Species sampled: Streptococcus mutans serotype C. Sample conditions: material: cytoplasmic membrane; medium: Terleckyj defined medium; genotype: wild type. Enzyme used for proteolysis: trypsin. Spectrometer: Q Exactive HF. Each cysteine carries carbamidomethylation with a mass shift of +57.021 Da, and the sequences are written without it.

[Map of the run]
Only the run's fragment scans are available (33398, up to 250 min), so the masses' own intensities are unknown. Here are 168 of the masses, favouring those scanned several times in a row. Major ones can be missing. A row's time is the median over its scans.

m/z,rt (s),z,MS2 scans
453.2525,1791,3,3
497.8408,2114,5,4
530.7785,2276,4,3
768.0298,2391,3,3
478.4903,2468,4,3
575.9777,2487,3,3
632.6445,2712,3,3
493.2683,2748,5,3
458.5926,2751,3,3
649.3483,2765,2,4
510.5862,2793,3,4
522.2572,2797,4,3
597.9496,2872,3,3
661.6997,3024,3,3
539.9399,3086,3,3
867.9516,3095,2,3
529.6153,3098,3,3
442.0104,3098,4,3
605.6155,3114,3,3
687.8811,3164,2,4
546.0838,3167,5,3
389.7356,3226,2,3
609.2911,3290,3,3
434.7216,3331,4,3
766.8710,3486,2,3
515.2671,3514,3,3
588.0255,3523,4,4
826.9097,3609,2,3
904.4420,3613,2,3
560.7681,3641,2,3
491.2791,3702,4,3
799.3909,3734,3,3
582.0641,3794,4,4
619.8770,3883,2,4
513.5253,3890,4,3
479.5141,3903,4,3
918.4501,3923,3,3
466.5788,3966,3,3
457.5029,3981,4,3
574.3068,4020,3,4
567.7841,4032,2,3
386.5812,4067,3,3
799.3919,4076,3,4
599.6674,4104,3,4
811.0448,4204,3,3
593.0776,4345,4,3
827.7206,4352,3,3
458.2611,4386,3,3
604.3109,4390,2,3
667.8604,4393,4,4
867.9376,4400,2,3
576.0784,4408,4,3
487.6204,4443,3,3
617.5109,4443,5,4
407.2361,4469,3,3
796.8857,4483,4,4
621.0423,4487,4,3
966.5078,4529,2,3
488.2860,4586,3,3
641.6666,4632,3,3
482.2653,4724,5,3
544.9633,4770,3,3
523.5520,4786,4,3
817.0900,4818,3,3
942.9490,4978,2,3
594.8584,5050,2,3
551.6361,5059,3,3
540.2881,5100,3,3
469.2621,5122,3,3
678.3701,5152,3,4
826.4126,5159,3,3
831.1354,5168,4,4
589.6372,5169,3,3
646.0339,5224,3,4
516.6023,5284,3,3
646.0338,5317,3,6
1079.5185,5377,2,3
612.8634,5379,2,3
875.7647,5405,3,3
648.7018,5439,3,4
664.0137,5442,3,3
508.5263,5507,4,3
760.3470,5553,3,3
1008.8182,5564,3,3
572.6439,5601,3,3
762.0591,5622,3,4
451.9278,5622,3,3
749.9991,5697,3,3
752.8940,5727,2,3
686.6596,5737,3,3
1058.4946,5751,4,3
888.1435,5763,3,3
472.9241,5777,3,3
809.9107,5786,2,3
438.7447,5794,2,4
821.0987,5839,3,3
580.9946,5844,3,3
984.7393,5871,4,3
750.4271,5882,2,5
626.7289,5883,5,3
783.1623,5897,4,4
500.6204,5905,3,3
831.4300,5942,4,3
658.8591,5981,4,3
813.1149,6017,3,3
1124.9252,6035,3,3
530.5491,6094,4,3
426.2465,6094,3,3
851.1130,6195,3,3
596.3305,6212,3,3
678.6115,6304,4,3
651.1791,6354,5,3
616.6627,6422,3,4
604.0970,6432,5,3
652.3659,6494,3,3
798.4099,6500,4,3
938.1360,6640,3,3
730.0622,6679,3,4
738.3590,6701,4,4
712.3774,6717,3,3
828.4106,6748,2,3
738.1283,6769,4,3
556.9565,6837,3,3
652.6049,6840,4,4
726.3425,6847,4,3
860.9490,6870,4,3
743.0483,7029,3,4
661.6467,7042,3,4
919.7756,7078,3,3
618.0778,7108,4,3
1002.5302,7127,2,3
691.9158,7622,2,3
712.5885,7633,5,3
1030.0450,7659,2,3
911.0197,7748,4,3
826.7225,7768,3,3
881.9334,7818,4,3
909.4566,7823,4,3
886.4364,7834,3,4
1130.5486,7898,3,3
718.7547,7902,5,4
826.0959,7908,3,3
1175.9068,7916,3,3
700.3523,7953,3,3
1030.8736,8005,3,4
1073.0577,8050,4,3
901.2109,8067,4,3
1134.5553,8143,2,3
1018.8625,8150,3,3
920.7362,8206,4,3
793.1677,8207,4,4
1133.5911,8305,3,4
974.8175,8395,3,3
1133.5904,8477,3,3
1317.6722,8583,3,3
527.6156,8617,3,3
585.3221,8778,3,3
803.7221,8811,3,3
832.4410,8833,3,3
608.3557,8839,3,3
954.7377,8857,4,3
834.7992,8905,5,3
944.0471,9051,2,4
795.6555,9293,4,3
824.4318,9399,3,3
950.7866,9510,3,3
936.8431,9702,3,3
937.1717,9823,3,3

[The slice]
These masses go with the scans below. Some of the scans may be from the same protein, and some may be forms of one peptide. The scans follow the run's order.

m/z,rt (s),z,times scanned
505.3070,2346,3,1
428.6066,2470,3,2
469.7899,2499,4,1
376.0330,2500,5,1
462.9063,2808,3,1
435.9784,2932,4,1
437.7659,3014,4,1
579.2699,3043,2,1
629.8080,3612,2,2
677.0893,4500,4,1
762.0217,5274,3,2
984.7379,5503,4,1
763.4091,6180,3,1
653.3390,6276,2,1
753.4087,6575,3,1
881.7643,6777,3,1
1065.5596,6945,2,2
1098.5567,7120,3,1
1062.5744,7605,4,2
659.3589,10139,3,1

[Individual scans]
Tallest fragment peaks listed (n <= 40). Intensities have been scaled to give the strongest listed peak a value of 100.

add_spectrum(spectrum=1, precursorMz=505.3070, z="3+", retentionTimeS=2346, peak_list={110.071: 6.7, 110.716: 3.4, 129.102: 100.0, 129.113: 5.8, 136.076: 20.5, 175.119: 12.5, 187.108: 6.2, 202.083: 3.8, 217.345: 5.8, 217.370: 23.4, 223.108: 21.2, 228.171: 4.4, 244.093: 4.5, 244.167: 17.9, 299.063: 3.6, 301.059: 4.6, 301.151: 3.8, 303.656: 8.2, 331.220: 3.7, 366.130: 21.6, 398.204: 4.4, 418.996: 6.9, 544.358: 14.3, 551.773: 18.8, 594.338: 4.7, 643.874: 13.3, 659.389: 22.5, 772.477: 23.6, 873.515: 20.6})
Top candidate: VKVSNLTLDQLRK
Conf.: very strong
Marked peaks:
129.10: y1-H2O
772.48: y6
659.39: y5
873.52: y7
544.36: y4
643.87: y11²⁺
129.11: Imm-R
594.34: y10²⁺
228.17: b2
301.15: VSN internal

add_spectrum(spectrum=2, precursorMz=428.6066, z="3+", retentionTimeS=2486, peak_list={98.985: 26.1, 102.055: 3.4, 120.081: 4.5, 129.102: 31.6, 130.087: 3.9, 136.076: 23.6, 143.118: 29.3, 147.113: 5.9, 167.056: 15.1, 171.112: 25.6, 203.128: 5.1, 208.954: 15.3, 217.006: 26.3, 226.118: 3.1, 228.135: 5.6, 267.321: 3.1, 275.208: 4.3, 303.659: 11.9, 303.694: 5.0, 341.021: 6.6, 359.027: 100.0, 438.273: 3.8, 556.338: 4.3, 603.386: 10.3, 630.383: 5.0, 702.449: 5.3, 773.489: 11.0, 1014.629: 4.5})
Top candidate: VAVAGIAVITNKK
Conf.: very strong
Marked peaks:
129.10: y1-H2O
143.12: a2
171.11: b2
773.49: y7
603.39: y5
147.11: y1
228.14: VAG internal
702.45: y6
1014.63: y10
275.21: y2
130.09: y1-NH3

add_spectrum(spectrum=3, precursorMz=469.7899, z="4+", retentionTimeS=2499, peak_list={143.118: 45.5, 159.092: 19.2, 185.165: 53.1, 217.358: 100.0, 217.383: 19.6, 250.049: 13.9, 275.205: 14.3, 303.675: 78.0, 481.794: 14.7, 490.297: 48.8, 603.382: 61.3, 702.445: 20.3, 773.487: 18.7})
Relative to scan 2, this peptide measures about 592.33 Da heavier. Recurring here: that scan's y2, y5, y6 and y7.
Top candidate: LVDHKVAVAGIAVITNKK
Conf.: strong
Marked peaks:
603.38: y5
185.17: a2
490.30: y4
702.45: y6
773.49: y7
275.21: y2

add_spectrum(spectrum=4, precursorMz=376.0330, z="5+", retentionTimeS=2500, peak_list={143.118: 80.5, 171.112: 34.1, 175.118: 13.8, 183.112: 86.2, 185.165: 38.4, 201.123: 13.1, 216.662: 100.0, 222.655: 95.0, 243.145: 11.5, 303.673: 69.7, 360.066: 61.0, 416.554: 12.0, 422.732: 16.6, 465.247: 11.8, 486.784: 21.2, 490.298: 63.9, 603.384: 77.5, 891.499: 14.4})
Top candidate: LVDHKVAVAGIAVITNKK
Conf.: weak
Marked peaks:
603.38: y5
490.30: y4
185.17: a2
486.78: b10-H2O²⁺
465.25: b4

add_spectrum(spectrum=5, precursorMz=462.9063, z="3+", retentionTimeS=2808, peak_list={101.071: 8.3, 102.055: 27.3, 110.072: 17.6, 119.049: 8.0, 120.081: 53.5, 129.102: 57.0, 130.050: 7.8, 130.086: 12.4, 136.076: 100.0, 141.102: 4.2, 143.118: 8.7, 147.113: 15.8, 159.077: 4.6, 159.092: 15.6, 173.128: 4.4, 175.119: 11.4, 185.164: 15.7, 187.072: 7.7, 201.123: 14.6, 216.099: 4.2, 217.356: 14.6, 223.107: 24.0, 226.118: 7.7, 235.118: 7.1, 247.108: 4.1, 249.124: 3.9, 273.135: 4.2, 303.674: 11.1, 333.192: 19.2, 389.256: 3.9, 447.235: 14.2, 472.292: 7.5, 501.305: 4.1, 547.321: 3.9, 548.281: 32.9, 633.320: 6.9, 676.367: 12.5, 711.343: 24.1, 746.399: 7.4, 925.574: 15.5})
Top candidate: KIFTGEYTNWK
Conf.: very strong
Marked peaks:
136.08: Imm-Y
129.10: y1-H2O
120.08: Imm-F
548.28: y4
102.06: Imm-E
711.34: y5
333.19: y2
147.11: y1
159.09: Imm-W
447.24: y3
676.37: b6
130.09: y1-NH3
187.07: GE internal
472.29: b4-H2O
159.08: TG internal
216.10: TN internal
547.32: b5
249.12: FT internal
389.26: b3

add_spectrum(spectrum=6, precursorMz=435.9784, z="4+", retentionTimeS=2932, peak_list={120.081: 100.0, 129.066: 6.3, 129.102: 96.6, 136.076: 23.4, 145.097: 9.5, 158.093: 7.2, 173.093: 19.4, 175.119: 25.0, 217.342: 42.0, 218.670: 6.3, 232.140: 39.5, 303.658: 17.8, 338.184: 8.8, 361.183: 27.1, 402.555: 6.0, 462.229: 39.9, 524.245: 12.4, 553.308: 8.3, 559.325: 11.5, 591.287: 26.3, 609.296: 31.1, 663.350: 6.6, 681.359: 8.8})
Top candidate: VKSDKDFQAIFTEGR
Conf.: strong
Marked peaks:
120.08: Imm-F
462.23: y4
232.14: y2
609.30: y5
361.18: y3
591.29: y5-H2O
175.12: y1
158.09: y1-NH3

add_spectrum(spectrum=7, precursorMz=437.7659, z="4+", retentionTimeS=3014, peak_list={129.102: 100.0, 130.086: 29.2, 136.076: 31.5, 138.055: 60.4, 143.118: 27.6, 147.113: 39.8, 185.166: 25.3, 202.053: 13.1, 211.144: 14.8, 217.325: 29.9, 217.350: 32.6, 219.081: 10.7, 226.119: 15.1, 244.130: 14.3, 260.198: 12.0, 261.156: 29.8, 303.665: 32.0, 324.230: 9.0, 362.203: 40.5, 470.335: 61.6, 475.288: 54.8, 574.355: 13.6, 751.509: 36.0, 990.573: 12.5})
Compared with scan 3, this peptide measures about 128.10 Da lighter. Shifted by that mass: that scan's y2 to 147.11 (y1 here), y4 to 362.20 (y3 here), y5 to 475.29 (y4 here), y6 to 574.36 (y5 here).
Top candidate: LVDHKVAVAGIAVITNK
Conf.: strong
Marked peaks:
129.10: y1-H2O
475.29: y4
362.20: y3
147.11: y1
261.16: y2
130.09: y1-NH3
185.17: a2
244.13: y2-NH3
574.36: y5
990.57: b10

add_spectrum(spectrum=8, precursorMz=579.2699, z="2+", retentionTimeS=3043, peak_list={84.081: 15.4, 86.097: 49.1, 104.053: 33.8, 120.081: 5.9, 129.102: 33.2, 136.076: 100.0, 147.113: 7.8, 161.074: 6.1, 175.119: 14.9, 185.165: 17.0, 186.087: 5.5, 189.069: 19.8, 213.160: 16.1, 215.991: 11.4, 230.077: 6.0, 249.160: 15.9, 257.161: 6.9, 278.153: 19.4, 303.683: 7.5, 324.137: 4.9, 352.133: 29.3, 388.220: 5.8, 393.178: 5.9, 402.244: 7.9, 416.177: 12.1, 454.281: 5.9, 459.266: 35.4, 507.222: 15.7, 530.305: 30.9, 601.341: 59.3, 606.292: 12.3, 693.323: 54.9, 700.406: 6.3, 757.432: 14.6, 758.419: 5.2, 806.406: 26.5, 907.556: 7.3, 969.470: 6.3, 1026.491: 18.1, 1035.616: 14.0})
Top candidate: MGYISVNDMK
Conf.: very strong
Marked peaks:
136.08: Imm-Y
693.32: y6
86.10: Imm-L/I
104.05: Imm-M
129.10: y1-H2O
352.13: b3
806.41: y7
189.07: b2
278.15: y2
1026.49: y9
507.22: y4
84.08: Imm-K-NH3
606.29: y5
416.18: SVND internal
147.11: y1
969.47: y8
161.07: a2
230.08: ND internal
393.18: y3
324.14: a3
Probably co-isolated: VLLKPAVEGAGVAAGGAVR, charge 3, m/z 579.01; its peaks: y1 175.12, b2 213.16, y4 402.24, y5 459.27, y6 530.31, y7 601.34, y8 700.41, y9 757.43, b9 907.56, b11 1035.62

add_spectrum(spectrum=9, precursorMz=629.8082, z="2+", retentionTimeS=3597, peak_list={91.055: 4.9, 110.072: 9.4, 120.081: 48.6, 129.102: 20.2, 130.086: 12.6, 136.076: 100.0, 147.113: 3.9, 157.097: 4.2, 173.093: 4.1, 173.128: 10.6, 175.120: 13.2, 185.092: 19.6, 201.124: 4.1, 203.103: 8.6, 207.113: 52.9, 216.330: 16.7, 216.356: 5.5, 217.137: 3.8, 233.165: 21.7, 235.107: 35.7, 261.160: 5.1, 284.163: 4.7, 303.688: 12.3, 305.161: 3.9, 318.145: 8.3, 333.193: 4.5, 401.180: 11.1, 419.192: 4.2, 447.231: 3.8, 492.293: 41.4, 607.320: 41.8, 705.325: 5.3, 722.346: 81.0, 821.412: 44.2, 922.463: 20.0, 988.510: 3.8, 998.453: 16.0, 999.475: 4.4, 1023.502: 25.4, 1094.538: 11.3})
Relative to scan 5, the neutral mass is about 128.10 Da lighter. The peaks in common include that scan's y1, y2 and y3. Moved by the same mass: scan 5's b3 to 261.16 (b2 here).
Top candidate: IFTGEYTNWK
Conf.: strong
Marked peaks:
136.08: Imm-Y
120.08: Imm-F
233.17: a2
129.10: y1-H2O
998.45: y8
130.09: y1-NH3
261.16: b2
333.19: y2
147.11: y1
447.23: y3

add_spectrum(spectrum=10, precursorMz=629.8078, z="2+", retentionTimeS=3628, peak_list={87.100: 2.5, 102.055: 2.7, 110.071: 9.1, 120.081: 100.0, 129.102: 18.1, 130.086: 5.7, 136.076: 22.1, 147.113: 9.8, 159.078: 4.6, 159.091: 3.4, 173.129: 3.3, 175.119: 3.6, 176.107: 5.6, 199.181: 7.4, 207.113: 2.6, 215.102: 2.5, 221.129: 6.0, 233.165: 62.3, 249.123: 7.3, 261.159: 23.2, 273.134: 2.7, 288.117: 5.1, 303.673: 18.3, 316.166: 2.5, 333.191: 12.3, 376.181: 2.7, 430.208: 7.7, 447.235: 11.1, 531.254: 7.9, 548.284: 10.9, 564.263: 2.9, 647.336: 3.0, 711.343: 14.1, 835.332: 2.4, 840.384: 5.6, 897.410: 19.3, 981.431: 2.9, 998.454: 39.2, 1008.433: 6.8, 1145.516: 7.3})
Same precursor as scan 9. Shared peaks include scan 9's b2, y1, y2, y3 and y8.
Top candidate: IFTGEYTNWK
Conf.: very strong
Marked peaks:
120.08: Imm-F
233.17: a2
998.45: y8
261.16: b2
136.08: Imm-Y
897.41: y7
129.10: y1-H2O
711.34: b6
333.19: y2
447.24: y3
548.28: y4
147.11: y1
531.25: y4-NH3
430.21: y3-NH3
1145.52: y9
249.12: FT internal
221.13: FT-CO internal
130.09: y1-NH3
840.38: y6
288.12: TGE internal
159.08: TG internal
159.09: Imm-W
564.26: y9-H2O²⁺
981.43: y8-NH3
102.06: Imm-E
316.17: y2-NH3

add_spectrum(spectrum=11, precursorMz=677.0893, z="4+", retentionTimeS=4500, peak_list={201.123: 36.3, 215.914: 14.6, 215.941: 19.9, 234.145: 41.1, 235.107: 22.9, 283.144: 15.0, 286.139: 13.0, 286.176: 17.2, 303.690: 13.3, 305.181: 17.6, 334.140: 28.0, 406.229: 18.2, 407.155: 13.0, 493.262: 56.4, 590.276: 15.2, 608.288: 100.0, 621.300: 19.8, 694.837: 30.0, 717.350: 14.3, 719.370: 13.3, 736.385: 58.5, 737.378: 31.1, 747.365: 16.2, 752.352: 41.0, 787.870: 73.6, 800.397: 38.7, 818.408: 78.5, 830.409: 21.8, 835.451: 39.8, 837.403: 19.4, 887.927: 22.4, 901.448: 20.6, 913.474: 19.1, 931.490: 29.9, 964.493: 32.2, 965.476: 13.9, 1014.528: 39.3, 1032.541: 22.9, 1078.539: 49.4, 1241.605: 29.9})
Top candidate: IATMKGDTITVADFYNEVKNSTASK via the M+1 peak
Conf.: strong
Marked peaks:
818.41: b8
493.26: y5
234.15: y2
1014.53: b10-H2O
800.40: b8-H2O
931.49: b9
334.14: ADF internal
1032.54: b10
913.47: b9-H2O
406.23: y4
305.18: y3
286.18: b3
590.28: y6-NH3
286.14: VAD internal
407.16: YNE internal

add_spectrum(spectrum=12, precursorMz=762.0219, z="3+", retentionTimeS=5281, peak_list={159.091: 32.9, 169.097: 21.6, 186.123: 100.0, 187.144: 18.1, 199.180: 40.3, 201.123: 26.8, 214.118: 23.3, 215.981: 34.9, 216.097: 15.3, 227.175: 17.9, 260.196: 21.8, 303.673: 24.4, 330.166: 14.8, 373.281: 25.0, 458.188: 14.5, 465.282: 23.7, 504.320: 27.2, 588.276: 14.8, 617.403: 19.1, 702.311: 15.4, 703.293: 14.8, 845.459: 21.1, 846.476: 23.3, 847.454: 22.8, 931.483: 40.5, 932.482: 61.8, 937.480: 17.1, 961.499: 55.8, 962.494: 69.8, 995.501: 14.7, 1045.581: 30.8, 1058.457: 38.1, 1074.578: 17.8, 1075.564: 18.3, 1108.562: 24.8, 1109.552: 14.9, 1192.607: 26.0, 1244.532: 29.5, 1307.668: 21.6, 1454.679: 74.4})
Top candidate: NVTTNNWPLWSYEHMYTK
Conf.: weak
Marked peaks:
186.12: a2
1454.68: y11
1058.46: y8
159.09: Imm-W
1244.53: y9
214.12: b2

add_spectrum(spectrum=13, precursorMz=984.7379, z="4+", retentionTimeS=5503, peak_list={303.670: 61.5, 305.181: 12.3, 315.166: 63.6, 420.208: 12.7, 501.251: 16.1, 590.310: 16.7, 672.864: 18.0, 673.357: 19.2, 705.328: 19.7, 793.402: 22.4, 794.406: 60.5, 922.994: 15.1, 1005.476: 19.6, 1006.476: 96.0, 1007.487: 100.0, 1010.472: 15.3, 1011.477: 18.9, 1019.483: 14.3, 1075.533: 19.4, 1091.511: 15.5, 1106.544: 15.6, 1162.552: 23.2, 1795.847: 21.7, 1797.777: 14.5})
Top candidate: TVNVQGGGSGTGLSQVQSGAIQIGNSDLFAEEKDGIDASK via the M+1 peak
Conf.: weak
Marked peaks:
315.17: b3
1162.55: y11
1795.85: y17
705.33: y7
1075.53: y20²⁺
590.31: y6
1091.51: y10
1010.47: y19-NH3²⁺
420.21: y4
305.18: y3

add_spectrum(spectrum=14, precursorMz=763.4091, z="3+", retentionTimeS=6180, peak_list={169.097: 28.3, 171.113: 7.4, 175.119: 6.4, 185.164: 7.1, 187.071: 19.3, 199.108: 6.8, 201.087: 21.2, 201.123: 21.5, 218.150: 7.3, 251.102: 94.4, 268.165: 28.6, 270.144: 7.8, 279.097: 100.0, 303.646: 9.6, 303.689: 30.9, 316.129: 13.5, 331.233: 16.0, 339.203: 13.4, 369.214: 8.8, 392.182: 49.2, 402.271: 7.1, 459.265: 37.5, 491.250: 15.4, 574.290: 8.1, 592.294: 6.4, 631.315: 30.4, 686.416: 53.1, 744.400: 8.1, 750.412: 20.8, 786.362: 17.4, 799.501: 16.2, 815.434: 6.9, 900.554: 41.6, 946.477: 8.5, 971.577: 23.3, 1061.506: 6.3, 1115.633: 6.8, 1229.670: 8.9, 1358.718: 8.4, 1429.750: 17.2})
Top candidate: DYIVTPAVAENGSATLGNLALAK
Conf.: very strong
Marked peaks:
279.10: b2
251.10: a2
686.42: y7
392.18: b3
900.55: y9
268.17: PAV internal
169.10: PA internal
971.58: y10
201.12: y2-NH3
201.09: AE internal
1429.75: y15
799.50: y8
331.23: y3
491.25: b4
339.20: PAVA internal
1229.67: y13
369.21: VTPA internal
1358.72: y14
574.29: b5-H2O
270.14: TPA internal
171.11: AV internal
218.15: y2
402.27: y4
199.11: TP internal
1115.63: y12
592.29: b5

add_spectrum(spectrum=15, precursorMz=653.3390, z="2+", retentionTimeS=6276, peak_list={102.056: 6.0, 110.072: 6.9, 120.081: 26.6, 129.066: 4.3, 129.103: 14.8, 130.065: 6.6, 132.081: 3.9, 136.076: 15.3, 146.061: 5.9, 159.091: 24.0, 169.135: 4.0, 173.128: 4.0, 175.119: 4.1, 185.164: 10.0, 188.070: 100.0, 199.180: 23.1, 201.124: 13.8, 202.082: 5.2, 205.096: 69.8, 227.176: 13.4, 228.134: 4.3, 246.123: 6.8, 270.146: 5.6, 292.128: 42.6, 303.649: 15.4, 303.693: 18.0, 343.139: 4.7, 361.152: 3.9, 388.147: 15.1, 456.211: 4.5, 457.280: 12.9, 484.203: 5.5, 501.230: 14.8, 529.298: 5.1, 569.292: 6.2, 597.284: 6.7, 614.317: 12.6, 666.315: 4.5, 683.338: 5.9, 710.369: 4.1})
Top candidate: ILNSGEISLSSW
Conf.: moderate
Marked peaks:
205.10: y1
292.13: y2
159.09: Imm-W
199.18: a2
388.15: NSGE internal
227.18: b2
614.32: b6
597.28: b6-NH3
102.06: Imm-E
710.37: b7-NH3
361.15: y3-H2O

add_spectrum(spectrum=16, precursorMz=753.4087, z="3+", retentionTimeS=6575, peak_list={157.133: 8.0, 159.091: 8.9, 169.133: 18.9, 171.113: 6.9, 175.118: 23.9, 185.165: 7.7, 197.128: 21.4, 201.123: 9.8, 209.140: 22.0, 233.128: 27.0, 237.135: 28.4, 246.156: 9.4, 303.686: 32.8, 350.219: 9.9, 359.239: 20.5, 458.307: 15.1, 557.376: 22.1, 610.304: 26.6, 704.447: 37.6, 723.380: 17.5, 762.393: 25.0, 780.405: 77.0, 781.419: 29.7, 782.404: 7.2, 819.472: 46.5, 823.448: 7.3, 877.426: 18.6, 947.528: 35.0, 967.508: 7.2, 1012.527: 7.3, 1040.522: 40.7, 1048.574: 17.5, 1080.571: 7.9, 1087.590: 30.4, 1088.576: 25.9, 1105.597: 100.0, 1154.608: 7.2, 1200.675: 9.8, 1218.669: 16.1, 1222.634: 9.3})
Top candidate: HVLMELGPYLGTQDFVVIAR
Conf.: very strong
Marked peaks:
1105.60: y10
780.41: b7
819.47: y7
1040.52: b9
704.45: y6
947.53: y8
1087.59: y10-H2O
237.14: b2
610.30: b5
1088.58: y10-NH3
762.39: b7-H2O
175.12: y1
557.38: y5
209.14: a2
359.24: y3
1048.57: y9
723.38: b6
1218.67: y11
458.31: y4
350.22: b3
1200.68: y11-H2O
246.16: y2
1012.53: a9
171.11: LG internal

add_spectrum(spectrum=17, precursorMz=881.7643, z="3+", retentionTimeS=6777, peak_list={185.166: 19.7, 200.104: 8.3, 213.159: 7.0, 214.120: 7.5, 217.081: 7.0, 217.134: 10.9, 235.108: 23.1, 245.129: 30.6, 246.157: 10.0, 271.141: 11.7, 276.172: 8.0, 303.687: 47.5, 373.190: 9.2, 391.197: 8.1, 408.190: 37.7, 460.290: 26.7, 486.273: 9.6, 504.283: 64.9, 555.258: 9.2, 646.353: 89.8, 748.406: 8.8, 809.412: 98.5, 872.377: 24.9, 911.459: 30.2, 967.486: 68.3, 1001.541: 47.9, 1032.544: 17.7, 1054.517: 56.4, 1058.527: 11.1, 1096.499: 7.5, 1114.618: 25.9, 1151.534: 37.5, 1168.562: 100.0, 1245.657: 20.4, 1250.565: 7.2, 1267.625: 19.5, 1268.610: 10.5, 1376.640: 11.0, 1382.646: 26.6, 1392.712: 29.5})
Top candidate: DFKIPFYFTTDVNSSAYGETIAR via the M+1 peak
Conf.: very strong
Marked peaks:
1168.56: y11
809.41: y7
646.35: y6
967.49: y9
504.28: b4
1054.52: y10
408.19: PFY internal
1151.53: y11-NH3
245.13: PF internal
911.46: b7
460.29: y4
1382.65: y13
235.11: a2
1267.63: y12
1058.53: b8
217.13: PF-CO internal
246.16: y2
486.27: b4-H2O
373.19: b3-H2O
555.26: PFYF internal
748.41: b6
391.20: b3
276.17: FK internal
214.12: VN internal
217.08: TD internal

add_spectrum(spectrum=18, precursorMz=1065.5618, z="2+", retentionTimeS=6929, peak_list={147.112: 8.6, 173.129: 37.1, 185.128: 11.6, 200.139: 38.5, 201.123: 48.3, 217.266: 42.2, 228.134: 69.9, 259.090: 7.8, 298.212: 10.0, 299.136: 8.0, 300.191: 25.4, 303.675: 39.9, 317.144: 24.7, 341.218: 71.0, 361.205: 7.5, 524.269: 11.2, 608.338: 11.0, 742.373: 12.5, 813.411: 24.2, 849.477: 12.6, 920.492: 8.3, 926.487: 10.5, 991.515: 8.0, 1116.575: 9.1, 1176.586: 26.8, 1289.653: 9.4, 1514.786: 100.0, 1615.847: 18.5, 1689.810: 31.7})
Top candidate: SIVSQTPGAISYLAFAYVDK
Conf.: very strong
Marked peaks:
1514.79: y14
201.12: b2
173.13: a2
1176.59: y10
300.19: b3
317.14: SQT internal
813.41: y7
1615.85: y15
742.37: y6
185.13: AI internal
524.27: y4
926.49: y8
1289.65: y11
147.11: y1
299.14: SQT-H2O internal
361.21: y3

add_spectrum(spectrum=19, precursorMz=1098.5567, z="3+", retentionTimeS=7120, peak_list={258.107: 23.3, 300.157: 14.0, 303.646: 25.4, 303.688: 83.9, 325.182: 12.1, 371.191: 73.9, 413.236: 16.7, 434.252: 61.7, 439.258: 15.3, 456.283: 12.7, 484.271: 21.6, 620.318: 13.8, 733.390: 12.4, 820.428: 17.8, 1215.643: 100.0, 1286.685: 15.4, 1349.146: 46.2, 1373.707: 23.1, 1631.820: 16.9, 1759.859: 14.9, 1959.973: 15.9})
Top candidate: LAADLIGSSWTFASLEQESAPGQISLADMRK via the M+1 peak
Conf.: strong
Marked peaks:
1215.64: y11
371.19: b4
434.25: y3
258.11: EQ internal
1373.71: y13
484.27: b5
820.43: y7
413.24: ADLI internal
1959.97: y18
1286.69: y12
1759.86: y16
300.16: ADL internal
620.32: y5
456.28: a5
733.39: y6

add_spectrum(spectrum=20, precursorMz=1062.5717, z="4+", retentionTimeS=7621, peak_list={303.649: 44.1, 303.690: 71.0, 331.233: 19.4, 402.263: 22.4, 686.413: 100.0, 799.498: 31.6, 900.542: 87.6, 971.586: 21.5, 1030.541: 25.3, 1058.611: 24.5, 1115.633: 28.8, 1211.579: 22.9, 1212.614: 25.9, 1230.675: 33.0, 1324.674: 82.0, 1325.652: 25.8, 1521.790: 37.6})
Against scan 14, this peptide measures about 1959.05 Da heavier. Shared peaks include scan 14's y3, y4, y7, y8, y9, y10 and y12.
Top candidate: EKFTSLLNDYLPVPDVKDYIVTPAVAENGSATLGNLALAK
Conf.: moderate
Lower-ranked matches: EKFTSLLNDYLPVPNVKDYIVTPAVAENGSATLGNLALAK via the M+1 peak, very weak
Marked peaks for the first candidate:
686.41: y7
900.54: y9
1324.67: b11
799.50: y8
1115.63: y12
1058.61: y11
1211.58: b10
402.26: y4
971.59: y10
331.23: y3

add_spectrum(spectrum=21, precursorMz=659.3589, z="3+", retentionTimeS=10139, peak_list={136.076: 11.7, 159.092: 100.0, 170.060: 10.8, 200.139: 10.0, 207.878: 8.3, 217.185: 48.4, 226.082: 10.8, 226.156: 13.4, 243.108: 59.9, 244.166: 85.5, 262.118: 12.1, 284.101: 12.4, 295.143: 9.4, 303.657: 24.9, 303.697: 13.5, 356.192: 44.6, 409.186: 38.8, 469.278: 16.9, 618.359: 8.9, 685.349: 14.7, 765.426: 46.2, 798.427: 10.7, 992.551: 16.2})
Top candidate: NQLISEIWNIFFNIPK
Conf.: very strong
Marked peaks:
159.09: Imm-W
244.17: y2
243.11: b2
765.43: y6
356.19: b3
409.19: FFN internal
469.28: b4
992.55: y8
685.35: b6
226.16: y2-H2O
262.12: FN internal
226.08: b2-NH3
798.43: b7
295.14: FF internal
618.36: y5

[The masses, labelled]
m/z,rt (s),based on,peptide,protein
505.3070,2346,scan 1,VKVSNLTLDQLRK,Phosphate-binding protein (A0AAX1K3K2)
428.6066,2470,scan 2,VAVAGIAVITNKK,Phosphate-binding protein (A0AAX1K3K2)
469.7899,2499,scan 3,LVDHKVAVAGIAVITNKK,Phosphate-binding protein (A0AAX1K3K2)
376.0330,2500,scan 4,LVDHKVAVAGIAVITNKK (uncertain),"Phosphate-binding protein (A0AAX1K3K2), if the peptide is right"
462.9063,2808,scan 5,KIFTGEYTNWK,Phosphate-binding protein (A0AAX1K3K2)
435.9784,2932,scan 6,VKSDKDFQAIFTEGR,rnpA
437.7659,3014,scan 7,LVDHKVAVAGIAVITNK,Phosphate-binding protein (A0AAX1K3K2)
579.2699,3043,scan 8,MGYISVNDMK,Phosphate-binding protein (A0AAX1K3K2)
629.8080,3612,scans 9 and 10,IFTGEYTNWK,Phosphate-binding protein (A0AAX1K3K2)
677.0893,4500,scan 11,IATMKGDTITVADFYNEVKNSTASK via the M+1 peak,prsA
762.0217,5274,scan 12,NVTTNNWPLWSYEHMYTK (uncertain),"Phosphate-binding protein (A0AAX1K3K2), if the peptide is right"
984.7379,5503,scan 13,TVNVQGGGSGTGLSQVQSGAIQIGNSDLFAEEKDGIDASK via the M+1 peak (uncertain),"Phosphate-binding protein (A0AAX1K3K2), if the peptide is right"
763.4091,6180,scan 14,DYIVTPAVAENGSATLGNLALAK,scrK
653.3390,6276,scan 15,ILNSGEISLSSW (uncertain),"birA, if the peptide is right"
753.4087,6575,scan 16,HVLMELGPYLGTQDFVVIAR,rnpA
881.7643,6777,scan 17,DFKIPFYFTTDVNSSAYGETIAR via the M+1 peak,scrK
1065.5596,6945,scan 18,SIVSQTPGAISYLAFAYVDK,Phosphate-binding protein (A0AAX1K3K2)
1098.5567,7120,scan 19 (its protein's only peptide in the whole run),LAADLIGSSWTFASLEQESAPGQISLADMRK via the M+1 peak,aroD (rests on one peptide)
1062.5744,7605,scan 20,EKFTSLLNDYLPVPDVKDYIVTPAVAENGSATLGNLALAK (uncertain),"scrK, if the peptide is right"
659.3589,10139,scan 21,NQLISEIWNIFFNIPK,birA

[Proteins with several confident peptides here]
- Scans 1, 2, 3, 5, 7, 8, 9, 10 and 18: 8 peptides of Phosphate-binding protein (IGS65_002585, A0AAX1K3K2). These scans cover residues 99-139, 187-206 and 266-275 of its 287 residues. Scans 4, 12 and 13 may belong here too.
- Scans 6 and 16: 2 peptides of Ribonuclease P protein component (rnpA, Q8DVX4). These scans cover residues 7-21 and 65-84 of its 119 residues.
- Scans 14 and 17: 2 peptides of Fructokinase (scrK, Q07211). These scans cover residues 98-120 and 266-288 of its 293 residues. Scan 20 may belong here too.